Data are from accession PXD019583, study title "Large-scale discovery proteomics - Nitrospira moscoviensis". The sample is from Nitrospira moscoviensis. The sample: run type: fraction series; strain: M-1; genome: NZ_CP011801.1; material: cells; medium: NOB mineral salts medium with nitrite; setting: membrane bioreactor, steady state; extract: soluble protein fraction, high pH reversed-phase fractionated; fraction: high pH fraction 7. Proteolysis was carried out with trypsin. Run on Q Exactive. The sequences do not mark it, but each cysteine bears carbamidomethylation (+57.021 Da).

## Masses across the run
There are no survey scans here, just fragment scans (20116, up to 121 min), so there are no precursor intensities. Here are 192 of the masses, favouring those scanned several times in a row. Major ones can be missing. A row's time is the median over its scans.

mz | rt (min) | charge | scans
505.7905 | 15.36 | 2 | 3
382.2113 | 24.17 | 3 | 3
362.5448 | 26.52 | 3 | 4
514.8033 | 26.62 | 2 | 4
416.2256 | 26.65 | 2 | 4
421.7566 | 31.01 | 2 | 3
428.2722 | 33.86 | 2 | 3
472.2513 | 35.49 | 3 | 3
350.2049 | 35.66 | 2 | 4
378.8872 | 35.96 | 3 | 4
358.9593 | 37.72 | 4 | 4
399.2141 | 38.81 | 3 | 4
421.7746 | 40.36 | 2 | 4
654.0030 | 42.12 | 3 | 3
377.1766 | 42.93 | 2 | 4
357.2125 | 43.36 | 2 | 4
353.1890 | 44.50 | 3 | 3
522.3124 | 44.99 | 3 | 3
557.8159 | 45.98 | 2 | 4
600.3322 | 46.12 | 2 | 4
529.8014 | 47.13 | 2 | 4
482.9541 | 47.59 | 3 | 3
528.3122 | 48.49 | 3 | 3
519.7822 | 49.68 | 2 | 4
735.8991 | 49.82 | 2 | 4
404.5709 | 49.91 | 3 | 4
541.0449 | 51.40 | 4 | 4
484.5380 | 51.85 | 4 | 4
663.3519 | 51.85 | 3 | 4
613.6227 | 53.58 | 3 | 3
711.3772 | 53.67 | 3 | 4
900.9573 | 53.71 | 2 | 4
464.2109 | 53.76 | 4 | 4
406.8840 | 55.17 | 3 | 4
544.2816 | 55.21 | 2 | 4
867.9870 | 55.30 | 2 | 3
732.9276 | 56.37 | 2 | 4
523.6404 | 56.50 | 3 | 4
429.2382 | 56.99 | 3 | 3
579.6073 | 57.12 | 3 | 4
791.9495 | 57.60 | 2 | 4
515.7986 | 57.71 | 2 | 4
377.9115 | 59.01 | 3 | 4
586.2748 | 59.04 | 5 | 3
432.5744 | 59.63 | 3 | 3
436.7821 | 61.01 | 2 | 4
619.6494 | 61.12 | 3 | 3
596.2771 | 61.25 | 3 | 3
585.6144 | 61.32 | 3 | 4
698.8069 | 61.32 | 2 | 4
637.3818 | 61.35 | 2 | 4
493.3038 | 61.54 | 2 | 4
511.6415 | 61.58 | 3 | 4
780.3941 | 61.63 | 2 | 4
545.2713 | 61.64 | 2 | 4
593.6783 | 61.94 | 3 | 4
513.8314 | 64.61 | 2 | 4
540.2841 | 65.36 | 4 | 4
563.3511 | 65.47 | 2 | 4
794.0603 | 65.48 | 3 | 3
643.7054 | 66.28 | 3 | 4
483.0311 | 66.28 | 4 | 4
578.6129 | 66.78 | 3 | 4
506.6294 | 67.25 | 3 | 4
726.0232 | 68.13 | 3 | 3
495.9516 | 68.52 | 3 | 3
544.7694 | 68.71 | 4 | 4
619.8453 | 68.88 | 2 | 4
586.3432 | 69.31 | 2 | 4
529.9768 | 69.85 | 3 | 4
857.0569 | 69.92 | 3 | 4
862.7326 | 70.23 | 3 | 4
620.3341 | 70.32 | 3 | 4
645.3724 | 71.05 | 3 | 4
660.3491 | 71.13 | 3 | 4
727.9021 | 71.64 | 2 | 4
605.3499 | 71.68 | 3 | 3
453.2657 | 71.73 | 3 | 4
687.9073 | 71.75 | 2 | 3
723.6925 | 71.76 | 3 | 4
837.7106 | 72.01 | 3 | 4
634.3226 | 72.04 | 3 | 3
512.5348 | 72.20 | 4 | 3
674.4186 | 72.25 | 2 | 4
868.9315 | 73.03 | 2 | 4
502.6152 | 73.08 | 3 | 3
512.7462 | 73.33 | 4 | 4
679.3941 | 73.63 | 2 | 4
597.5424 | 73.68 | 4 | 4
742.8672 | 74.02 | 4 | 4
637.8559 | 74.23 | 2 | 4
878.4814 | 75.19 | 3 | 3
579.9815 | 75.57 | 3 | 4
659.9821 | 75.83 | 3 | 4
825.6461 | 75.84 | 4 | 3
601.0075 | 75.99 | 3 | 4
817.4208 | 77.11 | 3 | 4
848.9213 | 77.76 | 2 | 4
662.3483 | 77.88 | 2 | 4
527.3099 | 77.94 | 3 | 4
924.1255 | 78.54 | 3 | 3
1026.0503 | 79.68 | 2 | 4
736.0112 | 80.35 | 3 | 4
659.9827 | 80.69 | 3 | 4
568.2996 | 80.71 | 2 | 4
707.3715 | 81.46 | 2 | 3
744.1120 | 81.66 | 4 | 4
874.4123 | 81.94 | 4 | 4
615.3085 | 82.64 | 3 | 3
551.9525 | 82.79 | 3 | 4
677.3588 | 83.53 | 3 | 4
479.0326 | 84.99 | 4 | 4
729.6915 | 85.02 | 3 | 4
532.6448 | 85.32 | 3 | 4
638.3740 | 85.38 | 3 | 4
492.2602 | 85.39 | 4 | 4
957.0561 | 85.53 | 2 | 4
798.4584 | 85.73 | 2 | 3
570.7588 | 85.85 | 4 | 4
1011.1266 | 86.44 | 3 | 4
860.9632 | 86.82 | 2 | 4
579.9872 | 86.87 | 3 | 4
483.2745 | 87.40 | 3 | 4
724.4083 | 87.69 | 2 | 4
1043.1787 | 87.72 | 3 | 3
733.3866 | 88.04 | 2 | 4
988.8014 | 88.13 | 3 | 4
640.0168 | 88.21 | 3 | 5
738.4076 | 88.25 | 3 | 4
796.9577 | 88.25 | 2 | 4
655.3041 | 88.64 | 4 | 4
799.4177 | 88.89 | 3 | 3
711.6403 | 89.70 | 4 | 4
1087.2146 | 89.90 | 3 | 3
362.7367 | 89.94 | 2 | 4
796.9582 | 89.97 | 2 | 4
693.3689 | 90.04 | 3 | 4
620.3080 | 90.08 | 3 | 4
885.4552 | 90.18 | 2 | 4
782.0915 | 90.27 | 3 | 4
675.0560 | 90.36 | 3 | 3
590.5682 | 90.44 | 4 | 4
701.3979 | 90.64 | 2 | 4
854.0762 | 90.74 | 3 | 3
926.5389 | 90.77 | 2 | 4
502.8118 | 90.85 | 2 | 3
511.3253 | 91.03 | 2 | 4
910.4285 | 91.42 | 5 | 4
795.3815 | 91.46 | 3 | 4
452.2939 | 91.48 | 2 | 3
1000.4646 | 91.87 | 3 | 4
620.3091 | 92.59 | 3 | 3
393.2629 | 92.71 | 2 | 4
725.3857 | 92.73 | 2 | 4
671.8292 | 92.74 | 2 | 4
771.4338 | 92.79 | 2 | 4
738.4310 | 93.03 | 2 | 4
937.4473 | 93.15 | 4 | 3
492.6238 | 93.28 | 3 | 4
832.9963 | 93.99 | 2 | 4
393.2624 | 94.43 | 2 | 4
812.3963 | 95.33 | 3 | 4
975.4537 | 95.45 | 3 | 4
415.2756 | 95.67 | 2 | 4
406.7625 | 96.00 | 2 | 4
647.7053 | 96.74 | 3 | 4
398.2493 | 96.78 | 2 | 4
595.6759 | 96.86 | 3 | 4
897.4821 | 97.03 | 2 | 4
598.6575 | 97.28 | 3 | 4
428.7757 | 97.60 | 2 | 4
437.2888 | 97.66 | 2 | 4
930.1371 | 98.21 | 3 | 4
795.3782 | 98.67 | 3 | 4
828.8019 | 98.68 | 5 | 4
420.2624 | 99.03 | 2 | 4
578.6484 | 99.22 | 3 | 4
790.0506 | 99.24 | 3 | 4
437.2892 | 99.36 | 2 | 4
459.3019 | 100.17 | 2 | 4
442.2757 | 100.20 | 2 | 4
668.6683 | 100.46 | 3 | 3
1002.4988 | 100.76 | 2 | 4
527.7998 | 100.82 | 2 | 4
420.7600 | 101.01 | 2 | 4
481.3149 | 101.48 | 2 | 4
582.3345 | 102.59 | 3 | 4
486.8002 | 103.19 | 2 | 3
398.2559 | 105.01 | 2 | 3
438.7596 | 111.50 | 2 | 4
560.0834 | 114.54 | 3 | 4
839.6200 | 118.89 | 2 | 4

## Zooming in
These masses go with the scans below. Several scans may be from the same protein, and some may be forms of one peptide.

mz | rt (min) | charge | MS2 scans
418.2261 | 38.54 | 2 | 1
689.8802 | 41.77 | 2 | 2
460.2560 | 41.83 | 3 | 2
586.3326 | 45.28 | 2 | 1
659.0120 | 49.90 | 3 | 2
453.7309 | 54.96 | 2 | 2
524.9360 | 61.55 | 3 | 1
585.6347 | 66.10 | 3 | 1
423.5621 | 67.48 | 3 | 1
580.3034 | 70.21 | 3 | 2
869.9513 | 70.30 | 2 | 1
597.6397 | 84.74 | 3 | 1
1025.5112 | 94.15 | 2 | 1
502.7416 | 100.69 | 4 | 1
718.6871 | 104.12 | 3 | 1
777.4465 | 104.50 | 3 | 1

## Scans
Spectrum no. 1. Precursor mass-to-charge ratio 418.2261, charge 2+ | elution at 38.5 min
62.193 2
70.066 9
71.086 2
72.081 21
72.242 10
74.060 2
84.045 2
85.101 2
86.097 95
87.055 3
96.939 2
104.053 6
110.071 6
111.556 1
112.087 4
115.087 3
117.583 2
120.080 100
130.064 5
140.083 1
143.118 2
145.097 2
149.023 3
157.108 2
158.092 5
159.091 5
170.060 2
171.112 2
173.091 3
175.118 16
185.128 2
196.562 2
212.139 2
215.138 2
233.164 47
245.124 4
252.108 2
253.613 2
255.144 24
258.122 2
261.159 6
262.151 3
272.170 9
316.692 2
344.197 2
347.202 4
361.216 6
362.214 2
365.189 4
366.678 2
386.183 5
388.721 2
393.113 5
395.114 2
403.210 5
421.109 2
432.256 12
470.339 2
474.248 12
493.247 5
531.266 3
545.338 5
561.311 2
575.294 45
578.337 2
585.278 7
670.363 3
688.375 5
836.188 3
Proposed peptides:
* FLTAMPR: 99%
From: Metallophosphoesterase (NITMOv2_4169, A0A0K2GI66)
Identified fragments:
- 120.080: imm. F
- 86.097: imm. L/I
- 233.164: a(2)
- 575.294: y(5)
- 255.144: y(2)-NH3
- 175.118: y(1)
- 474.248: y(4)
- 70.066: imm. P
- 272.170: y(2)
- 104.053: imm. M
- 261.159: b(2)
- 386.183: y(3)-NH3
- 158.092: y(1)-NH3
- 403.210: y(3)
- 688.375: y(6)
- 112.087: imm. R-NH3
- 173.091: int(TA)
- 670.363: y(6)-H2O
- 74.060: imm. T
- 145.097: int(TA-CO)
- 157.108: y(1)-H2O
- 344.197: b(3)-H2O
- 215.138: int(LT)

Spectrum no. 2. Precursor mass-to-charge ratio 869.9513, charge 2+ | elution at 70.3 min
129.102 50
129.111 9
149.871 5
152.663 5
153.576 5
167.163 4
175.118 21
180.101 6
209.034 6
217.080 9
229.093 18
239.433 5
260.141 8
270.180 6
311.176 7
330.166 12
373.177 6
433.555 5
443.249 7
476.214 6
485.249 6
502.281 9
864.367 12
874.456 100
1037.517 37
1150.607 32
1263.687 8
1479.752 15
Proposed peptides:
* MKSEILYPGAFPMVR: 99%
From: TIGR00266 family protein (NITMOv2_4561, A0A0K2GJ25)
Identified fragments:
- 874.456: y(8)
- 1037.517: y(9)
- 1150.607: y(10)
- 175.118: y(1)
- 1479.752: y(13)
- 330.166: int(SEI)
- 217.080: int(SE)
- 502.281: y(4)
- 129.111: imm. R
- 1263.687: y(11)
- 260.141: b(2)
- 443.249: int(SEIL)
- 476.214: b(4)
- 485.249: y(4)-NH3

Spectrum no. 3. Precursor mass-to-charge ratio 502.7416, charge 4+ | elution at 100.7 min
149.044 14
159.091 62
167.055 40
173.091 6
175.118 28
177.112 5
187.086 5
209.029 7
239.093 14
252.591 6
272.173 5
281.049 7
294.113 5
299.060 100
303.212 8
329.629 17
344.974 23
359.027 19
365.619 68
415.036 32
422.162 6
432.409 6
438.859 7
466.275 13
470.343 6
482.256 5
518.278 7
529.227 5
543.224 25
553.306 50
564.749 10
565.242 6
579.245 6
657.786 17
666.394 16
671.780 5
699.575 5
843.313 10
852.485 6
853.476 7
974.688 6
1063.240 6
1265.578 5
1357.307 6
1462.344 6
Proposed peptides: none found

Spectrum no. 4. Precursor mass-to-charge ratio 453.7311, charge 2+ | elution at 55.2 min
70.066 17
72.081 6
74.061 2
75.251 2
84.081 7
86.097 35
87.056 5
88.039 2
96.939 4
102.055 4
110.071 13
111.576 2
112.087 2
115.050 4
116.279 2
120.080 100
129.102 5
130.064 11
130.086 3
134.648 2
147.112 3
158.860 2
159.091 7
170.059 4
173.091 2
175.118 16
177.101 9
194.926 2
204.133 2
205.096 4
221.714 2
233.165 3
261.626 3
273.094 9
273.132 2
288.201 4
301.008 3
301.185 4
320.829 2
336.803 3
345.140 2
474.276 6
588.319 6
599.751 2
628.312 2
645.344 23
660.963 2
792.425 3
Proposed peptides:
* GGFGNWIR: 99%
From: TIGR00266 family protein (NITMOv2_4561, A0A0K2GJ25)
Identified fragments:
- 120.080: imm. F
- 86.097: imm. L/I
- 645.344: y(5)
- 175.118: y(1)
- 177.101: int(GF-CO)
- 159.091: imm. W
- 588.319: y(4)
- 474.276: y(3)
- 87.056: a(2)
- 115.050: b(2)
- 288.201: y(2)
- 205.096: int(GF)
- 112.087: imm. R-NH3
- 628.312: y(5)-NH3

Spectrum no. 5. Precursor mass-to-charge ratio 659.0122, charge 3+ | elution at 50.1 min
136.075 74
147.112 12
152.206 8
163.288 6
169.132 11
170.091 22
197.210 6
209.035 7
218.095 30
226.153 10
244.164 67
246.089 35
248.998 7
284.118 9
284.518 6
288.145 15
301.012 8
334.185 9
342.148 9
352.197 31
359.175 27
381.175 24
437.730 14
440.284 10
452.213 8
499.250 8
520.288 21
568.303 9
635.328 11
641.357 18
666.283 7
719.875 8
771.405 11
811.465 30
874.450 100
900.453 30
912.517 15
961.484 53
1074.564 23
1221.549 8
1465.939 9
Proposed peptides:
* TIHPAPPGEYTGLSNPVPK: 99%
From: Putative Cytochrome c (NITMOv2_0739, A0A0K2G8B3)
Identified fragments:
- 136.075: imm. Y
- 244.164: y(2)
- 352.197: b(3)
- 811.465: y(8)
- 900.453: b(9)
- 381.175: int(PPGE)
- 520.288: b(5)
- 641.357: y(6)
- 912.517: y(9)
- 147.112: y(1)
- 771.405: b(8)
- 226.153: y(2)-H2O
- 440.284: y(4)
- 334.185: b(3)-H2O

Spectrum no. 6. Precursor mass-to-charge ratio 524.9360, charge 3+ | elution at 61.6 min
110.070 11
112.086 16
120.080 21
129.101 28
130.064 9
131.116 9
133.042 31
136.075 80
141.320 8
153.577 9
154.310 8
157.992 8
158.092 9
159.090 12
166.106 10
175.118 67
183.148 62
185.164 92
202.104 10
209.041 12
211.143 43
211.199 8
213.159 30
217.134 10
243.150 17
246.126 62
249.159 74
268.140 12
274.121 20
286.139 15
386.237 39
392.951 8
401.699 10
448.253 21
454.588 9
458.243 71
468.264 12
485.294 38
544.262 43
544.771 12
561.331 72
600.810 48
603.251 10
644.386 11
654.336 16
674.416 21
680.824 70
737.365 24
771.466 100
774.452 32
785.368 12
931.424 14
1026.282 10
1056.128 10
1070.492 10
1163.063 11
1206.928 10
Proposed peptides:
* VLCIGDIMGEPGRR: 99%
From: Metallophosphoesterase (NITMOv2_4169, A0A0K2GI66)
Identified fragments:
- 185.164: a(2)
- 458.243: y(8)^2
- 680.824: y(12)^2
- 175.118: y(1)
- 600.810: y(11)^2
- 544.262: y(10)^2
- 485.294: y(4)
- 133.042: imm. C(cam)
- 213.159: b(2)
- 737.365: y(13)^2
- 243.150: y(4)^2
- 112.086: imm. R-NH3
- 286.139: int(IGD)
- 785.368: y(7)-NH3
- 468.264: b(4)-H2O
- 1070.492: b(10)-H2O
- 401.699: y(7)^2
- 158.092: y(1)-NH3
Probably mixed in: YIPLLSSVR [z=2] - y(4) 448.253, y(5) 561.331, y(6) 674.416, y(7) 771.466

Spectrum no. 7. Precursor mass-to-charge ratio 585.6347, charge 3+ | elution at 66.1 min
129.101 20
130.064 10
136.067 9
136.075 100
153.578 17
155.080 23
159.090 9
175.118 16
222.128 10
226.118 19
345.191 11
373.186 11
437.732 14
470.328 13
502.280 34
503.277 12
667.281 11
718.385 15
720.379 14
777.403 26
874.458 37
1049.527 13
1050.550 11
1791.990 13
Relative to scan 2, the neutral mass is about 15.99 Da heavier. The peaks in common include scan 2's y(1), y(4) and y(8).
Proposed peptides:
* M(+15.99)KSEILYPGAFPMVR: 90%
From: TIGR00266 family protein (NITMOv2_4561, A0A0K2GJ25)
Identified fragments:
- 136.075: imm. Y
- 874.458: y(8)
- 502.280: y(4)
- 777.403: y(7)
- 155.080: int(PG)
- 226.118: int(PGA)
- 175.118: y(1)
- 718.385: b(6)
- 437.732: y(8)^2
- 720.379: y(6)
- 373.186: int(PGAF)

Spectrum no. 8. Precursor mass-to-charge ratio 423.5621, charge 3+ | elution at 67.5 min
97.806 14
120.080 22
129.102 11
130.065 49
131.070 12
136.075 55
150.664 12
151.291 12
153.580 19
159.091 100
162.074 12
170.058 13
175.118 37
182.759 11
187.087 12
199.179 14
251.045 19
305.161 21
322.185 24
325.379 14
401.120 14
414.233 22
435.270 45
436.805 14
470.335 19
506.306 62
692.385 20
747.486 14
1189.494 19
Proposed peptides:
* KGEVYWALFR: 99%
From: Putative Peptidase M22 (NITMOv2_1467, A0A0K2GAI9)
Identified fragments:
- 159.091: imm. W
- 506.306: y(4)
- 136.075: imm. Y
- 435.270: y(3)
- 175.118: y(1)
- 322.185: y(2)
- 414.233: b(4)
- 120.080: imm. F
- 305.161: y(2)-NH3
- 692.385: y(5)

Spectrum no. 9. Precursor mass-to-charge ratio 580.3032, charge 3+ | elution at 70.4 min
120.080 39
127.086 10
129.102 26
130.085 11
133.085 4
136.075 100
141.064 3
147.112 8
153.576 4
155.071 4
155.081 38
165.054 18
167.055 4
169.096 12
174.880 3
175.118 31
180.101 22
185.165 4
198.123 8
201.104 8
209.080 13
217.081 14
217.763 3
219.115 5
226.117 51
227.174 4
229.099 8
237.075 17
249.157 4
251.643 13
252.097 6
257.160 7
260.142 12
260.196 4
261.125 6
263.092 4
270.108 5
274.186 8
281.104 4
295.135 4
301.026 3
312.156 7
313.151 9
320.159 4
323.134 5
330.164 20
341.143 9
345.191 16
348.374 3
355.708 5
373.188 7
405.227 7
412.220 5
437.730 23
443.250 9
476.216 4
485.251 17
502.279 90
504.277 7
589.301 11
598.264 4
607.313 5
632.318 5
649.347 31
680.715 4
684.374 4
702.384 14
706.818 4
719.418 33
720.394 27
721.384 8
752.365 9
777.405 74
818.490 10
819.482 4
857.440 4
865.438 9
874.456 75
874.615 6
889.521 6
Same neutral mass as scan 2, at another charge and at about the same time. Recurring here: scan 2's b(2), b(4), y(1), y(4) and y(8).
Proposed peptides:
* MKSEILYPGAFPMVR: 99%
From: TIGR00266 family protein (NITMOv2_4561, A0A0K2GJ25)
Identified fragments:
- 136.075: imm. Y
- 502.279: y(4)
- 874.456: y(8)
- 777.405: y(7)
- 226.117: int(PGA)
- 120.080: imm. F
- 155.081: int(PG)
- 175.118: y(1)
- 649.347: y(5)
- 437.730: y(8)^2
- 330.164: int(SEI)
- 485.251: y(4)-NH3
- 702.384: b(6)
- 217.081: int(SE)
- 251.643: y(4)^2
- 260.142: b(2)
- 589.301: b(5)
- 127.086: int(PG-CO)
- 443.250: int(SEIL)
- 865.438: b(7)
- 201.104: int(PM-CO)
- 229.099: int(PM)
- 274.186: y(2)
- 373.188: int(PGAF)
- 405.227: y(3)
- 312.156: int(SEI-H2O)
- 257.160: y(2)-NH3
- 261.125: int(YP)
- 632.318: y(5)-NH3
- 476.216: b(4)
- 684.374: b(6)-H2O
- 227.174: int(IL)

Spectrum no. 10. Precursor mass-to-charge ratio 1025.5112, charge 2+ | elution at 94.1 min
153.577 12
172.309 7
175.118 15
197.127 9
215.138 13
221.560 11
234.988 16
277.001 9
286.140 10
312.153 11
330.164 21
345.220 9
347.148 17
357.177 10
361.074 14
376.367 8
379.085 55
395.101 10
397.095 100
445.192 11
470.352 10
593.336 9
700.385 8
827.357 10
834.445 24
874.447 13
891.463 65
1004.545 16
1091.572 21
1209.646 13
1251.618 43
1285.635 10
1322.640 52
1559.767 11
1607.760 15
Proposed peptides:
* LTDLDGLACSIGPGSFTGIR: 99%
From: Putative Peptidase M22 (NITMOv2_1467, A0A0K2GAI9)
Identified fragments:
- 891.463: y(9)
- 1322.640: y(13)
- 1251.618: y(12)
- 834.445: y(8)
- 1091.572: y(11)
- 330.164: b(3)
- 1004.545: y(10)
- 1607.760: y(16)
- 175.118: y(1)
- 215.138: b(2)
- 874.447: y(9)-NH3
- 312.153: b(3)-H2O
- 445.192: int(TDLD)
- 357.177: int(DGLA)
- 286.140: int(LDG)
- 197.127: b(2)-H2O
- 345.220: y(3)
- 593.336: y(5)

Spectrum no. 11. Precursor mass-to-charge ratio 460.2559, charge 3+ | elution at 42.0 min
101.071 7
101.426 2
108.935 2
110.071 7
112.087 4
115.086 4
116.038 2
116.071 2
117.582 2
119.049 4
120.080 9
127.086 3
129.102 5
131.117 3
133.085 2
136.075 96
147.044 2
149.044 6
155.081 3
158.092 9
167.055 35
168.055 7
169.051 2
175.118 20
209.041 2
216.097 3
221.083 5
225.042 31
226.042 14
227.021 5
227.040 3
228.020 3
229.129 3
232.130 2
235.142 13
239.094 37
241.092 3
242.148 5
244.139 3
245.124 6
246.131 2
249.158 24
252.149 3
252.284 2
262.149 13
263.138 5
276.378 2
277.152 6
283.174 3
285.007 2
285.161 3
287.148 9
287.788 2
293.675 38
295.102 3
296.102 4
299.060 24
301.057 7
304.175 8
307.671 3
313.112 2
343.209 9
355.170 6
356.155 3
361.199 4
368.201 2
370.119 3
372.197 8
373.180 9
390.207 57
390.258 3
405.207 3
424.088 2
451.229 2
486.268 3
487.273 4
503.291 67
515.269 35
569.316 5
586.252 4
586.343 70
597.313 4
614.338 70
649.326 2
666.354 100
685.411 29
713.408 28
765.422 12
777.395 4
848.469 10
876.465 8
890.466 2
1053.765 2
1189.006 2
Proposed peptides:
* FRGPGVVYIQSR: 99%
From: TIGR00266 family protein (NITMOv2_4561, A0A0K2GJ25)
Identified fragments:
- 666.354: y(5)
- 136.075: imm. Y
- 614.338: b(6)
- 586.343: a(6)
- 503.291: y(4)
- 390.207: y(3)
- 515.269: b(5)
- 685.411: a(7)
- 713.408: b(7)
- 249.158: int(YI-CO)
- 175.118: y(1)
- 262.149: y(2)
- 235.142: int(VY-CO)
- 765.422: y(6)
- 848.469: a(8)
- 287.148: b(2)-NH3
- 373.180: y(3)-NH3
- 120.080: imm. F
- 158.092: y(1)-NH3
- 876.465: b(8)
- 372.197: y(3)-H2O
- 304.175: b(2)
- 101.071: imm. Q
- 245.124: y(2)-NH3
- 277.152: int(YI)
- 263.138: int(VY)
- 242.148: int(IQ)
- 487.273: a(5)
- 112.087: imm. R-NH3
- 597.313: b(6)-NH3
- 361.199: b(3)
- 307.671: b(6)^2
- 252.149: y(4)^2
- 486.268: y(4)-NH3
- 244.139: y(2)-H2O
- 155.081: int(GP)
- 127.086: int(GP-CO)
- 216.097: int(QS)
- 649.326: y(5)-NH3
- 368.201: int(RGPG)

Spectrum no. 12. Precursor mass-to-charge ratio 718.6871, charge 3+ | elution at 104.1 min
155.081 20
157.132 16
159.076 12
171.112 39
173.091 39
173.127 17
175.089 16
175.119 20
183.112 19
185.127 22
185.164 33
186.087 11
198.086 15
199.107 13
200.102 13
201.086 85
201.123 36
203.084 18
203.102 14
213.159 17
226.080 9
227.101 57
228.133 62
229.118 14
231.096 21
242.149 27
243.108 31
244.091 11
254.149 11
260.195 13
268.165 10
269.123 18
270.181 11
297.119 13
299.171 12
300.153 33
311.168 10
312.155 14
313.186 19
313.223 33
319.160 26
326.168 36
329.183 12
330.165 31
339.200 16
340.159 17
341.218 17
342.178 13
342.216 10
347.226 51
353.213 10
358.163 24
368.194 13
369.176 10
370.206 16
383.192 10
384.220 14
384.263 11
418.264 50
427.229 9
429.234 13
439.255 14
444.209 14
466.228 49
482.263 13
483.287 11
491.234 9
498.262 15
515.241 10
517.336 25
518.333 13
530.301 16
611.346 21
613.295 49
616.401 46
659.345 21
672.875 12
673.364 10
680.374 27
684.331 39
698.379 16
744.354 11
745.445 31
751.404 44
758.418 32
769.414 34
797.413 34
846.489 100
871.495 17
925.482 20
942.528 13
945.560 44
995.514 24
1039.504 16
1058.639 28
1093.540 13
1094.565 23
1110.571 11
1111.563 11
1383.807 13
Proposed peptides:
* AEVMSLQDAVANGALAFFGDK: 99%
From: Alanine--tRNA ligase (alaS, A0A0K2GD80)
Identified fragments:
- 201.086: b(2)
- 613.295: y(5)
- 466.228: y(4)
- 684.331: y(6)
- 173.091: a(2)
- 797.413: y(7)
- 300.153: b(3)
- 319.160: y(3)
- 925.482: y(9)
- 1039.504: y(10)
- 1093.540: y(11)-NH3
Probably mixed in: AVGIAAGASAPEVLVTEVVASLK [z=3] - b(2) 171.112, b(3) 228.133, y(2) 260.195, b(4) 341.218, y(3) 347.226, y(4) 418.264, b(6) 483.287, b(8) 611.346, y(6) 616.401, b(9) 698.379, y(7) 745.445, b(10) 769.414, y(8) 846.489, y(9) 945.560, b(12) 995.514, y(10) 1058.639, y(13) 1383.807

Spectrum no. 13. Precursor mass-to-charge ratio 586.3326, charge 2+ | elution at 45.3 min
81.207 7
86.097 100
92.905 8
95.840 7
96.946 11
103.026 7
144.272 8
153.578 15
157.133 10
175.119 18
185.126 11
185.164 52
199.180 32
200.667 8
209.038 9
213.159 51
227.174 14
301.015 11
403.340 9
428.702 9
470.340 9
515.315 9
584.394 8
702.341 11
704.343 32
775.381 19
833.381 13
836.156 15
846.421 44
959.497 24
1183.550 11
Proposed peptides:
* VLIAAGCLAQR: 99%
From: Ribosomal protein uS12 methylthiotransferase RimO (rimO, A0A0K2G721)
Identified fragments:
- 86.097: imm. L/I
- 185.164: a(2)
- 213.159: b(2)
- 846.421: y(8)
- 704.343: y(6)
- 199.180: int(LI-CO)
- 959.497: y(9)
- 775.381: y(7)
- 175.119: y(1)
- 227.174: int(LI)
- 185.126: int(IA)
- 157.133: int(IA-CO)

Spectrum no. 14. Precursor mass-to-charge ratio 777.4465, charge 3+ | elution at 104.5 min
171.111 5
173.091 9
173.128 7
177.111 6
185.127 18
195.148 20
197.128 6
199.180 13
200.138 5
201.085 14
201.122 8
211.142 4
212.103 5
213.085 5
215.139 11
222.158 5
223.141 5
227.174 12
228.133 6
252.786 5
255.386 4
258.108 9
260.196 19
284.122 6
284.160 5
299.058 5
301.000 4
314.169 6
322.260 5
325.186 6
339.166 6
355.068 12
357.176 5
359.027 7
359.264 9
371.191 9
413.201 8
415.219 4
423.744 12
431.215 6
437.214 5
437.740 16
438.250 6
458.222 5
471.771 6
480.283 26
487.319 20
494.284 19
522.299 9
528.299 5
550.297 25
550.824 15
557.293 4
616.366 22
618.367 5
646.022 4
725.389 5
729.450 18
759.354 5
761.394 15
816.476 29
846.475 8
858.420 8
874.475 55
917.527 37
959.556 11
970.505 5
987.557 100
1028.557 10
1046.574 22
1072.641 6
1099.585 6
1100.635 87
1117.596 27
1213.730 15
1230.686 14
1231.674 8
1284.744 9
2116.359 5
Proposed peptides:
* LGIEHPNLLILAETSLEQVLK: 99%
From: DNA repair protein RadA (radA, A0A0K2GBC9)
Identified fragments:
- 987.557: b(9)
- 1100.635: b(10)
- 874.475: b(8)
- 917.527: y(8)
- 816.476: y(7)
- 1117.596: y(10)
- 550.297: b(5)
- 1046.574: y(9)
- 616.366: y(5)
- 487.319: y(4)
- 260.196: y(2)
- 494.284: b(9)^2
- 729.450: y(6)
- 185.127: int(LA)
- 437.740: b(8)^2
- 1213.730: b(11)
- 550.824: b(10)^2
- 761.394: b(7)
- 1230.686: y(11)
- 201.085: int(AE)
- 199.180: int(LL-CO)
- 227.174: int(LL)
- 959.556: y(17)^2
- 1028.557: y(9)-H2O
- 1284.744: b(12)
- 173.091: int(AE-CO)
- 522.299: a(5)
- 258.108: int(EQ)
- 359.264: y(3)
- 371.191: int(LEQ)
- 201.122: int(SL)
- 846.475: a(8)
- 173.128: int(SL-CO)
- 339.166: int(EQV-H2O)
- 1072.641: a(10)
- 325.186: int(PNL)
- 228.133: int(NL)
- 431.215: int(ETSL)
- 314.169: int(LAE)
- 1099.585: y(10)-H2O
- 437.214: int(GIEH)
- 357.176: int(EQV)
- 458.222: int(SLEQ)
- 212.103: int(PN)
- 171.111: b(2)
- 200.138: int(NL-CO)
- 415.219: int(LAET)

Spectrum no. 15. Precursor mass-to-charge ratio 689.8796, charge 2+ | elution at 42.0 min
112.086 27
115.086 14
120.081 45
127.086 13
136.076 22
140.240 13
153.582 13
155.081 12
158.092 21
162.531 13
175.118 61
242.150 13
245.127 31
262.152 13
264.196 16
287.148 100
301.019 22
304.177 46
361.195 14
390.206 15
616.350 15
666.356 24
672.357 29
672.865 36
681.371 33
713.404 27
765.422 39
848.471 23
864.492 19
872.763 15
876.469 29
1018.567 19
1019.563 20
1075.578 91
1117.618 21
Same neutral mass as scan 11, in a different charge state and at about the same time. Shared peaks include scan 11's b(3), b(7), b(8), y(1), y(2), y(3), y(5) and y(6).
Proposed peptides:
* FRGPGVVYIQSR: 99%
From: TIGR00266 family protein (NITMOv2_4561, A0A0K2GJ25)
Identified fragments:
- 287.148: b(2)-NH3
- 1075.578: y(10)
- 175.118: y(1)
- 304.177: b(2)
- 120.081: imm. F
- 765.422: y(6)
- 681.371: parent-NH3^2
- 245.127: y(2)-NH3
- 876.469: b(8)
- 112.086: imm. R-NH3
- 713.404: b(7)
- 666.356: y(5)
- 848.471: a(8)
- 136.076: imm. Y
- 1117.618: b(10)
- 158.092: y(1)-NH3
- 1019.563: y(9) 13C
- 864.492: y(7)
- 1018.567: y(9)
- 390.206: y(3)
- 616.350: y(11)^2
- 361.195: b(3)
- 242.150: int(IQ)
- 262.152: y(2)
- 127.086: int(GP-CO)
- 155.081: int(GP)

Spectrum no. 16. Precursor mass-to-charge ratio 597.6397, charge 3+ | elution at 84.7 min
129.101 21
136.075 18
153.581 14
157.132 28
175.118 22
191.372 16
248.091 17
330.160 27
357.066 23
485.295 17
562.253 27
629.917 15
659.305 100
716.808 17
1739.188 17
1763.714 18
Proposed peptides:
* AITFLMADGVLPSNEGR: 60%
From: Alanine--tRNA ligase (alaS, A0A0K2GD80), if the peptide is right
Identified fragments:
- 659.305: y(6)
- 157.132: a(2)
- 330.160: y(6)^2
- 562.253: y(5)
- 175.118: y(1)

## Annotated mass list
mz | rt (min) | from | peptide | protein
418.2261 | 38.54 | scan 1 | FLTAMPR | Metallophosphoesterase (A0A0K2GI66)
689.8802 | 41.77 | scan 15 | FRGPGVVYIQSR | TIGR00266 family protein (A0A0K2GJ25)
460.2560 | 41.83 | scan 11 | FRGPGVVYIQSR | TIGR00266 family protein (A0A0K2GJ25)
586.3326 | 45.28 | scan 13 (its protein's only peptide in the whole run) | VLIAAGCLAQR | rimO (rests on one peptide)
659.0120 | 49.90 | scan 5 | TIHPAPPGEYTGLSNPVPK | Putative Cytochrome c (A0A0K2G8B3)
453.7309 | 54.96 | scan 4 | GGFGNWIR | TIGR00266 family protein (A0A0K2GJ25)
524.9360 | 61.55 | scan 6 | VLCIGDIMGEPGRR | Metallophosphoesterase (A0A0K2GI66)
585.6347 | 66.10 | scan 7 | M(+15.99)KSEILYPGAFPMVR | TIGR00266 family protein (A0A0K2GJ25)
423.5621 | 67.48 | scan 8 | KGEVYWALFR | Putative Peptidase M22 (A0A0K2GAI9)
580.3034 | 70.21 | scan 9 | MKSEILYPGAFPMVR | TIGR00266 family protein (A0A0K2GJ25)
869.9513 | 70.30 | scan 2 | MKSEILYPGAFPMVR | TIGR00266 family protein (A0A0K2GJ25)
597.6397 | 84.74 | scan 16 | AITFLMADGVLPSNEGR (uncertain) | alaS, if the peptide is right
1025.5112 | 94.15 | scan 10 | LTDLDGLACSIGPGSFTGIR | Putative Peptidase M22 (A0A0K2GAI9)
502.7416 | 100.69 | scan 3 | unknown | -
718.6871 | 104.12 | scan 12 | AEVMSLQDAVANGALAFFGDK | alaS
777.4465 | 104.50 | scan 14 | LGIEHPNLLILAETSLEQVLK | radA

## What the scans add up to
- Scans 1 and 6: 2 peptides of Metallophosphoesterase (NITMOv2_4169, A0A0K2GI66). These scans cover residues 3-16 and 218-224 of its 259 residues.
- Scans 2, 4, 7, 9, 11 and 15: 3 peptides of TIGR00266 family protein (NITMOv2_4561, A0A0K2GJ25). These scans cover residues 1-15, 199-210 and 213-220 of its 227 residues.
- Scans 8 and 10: 2 peptides of Putative Peptidase M22 (NITMOv2_1467, A0A0K2GAI9). These scans cover residues 56-75 and 120-129 of its 261 residues.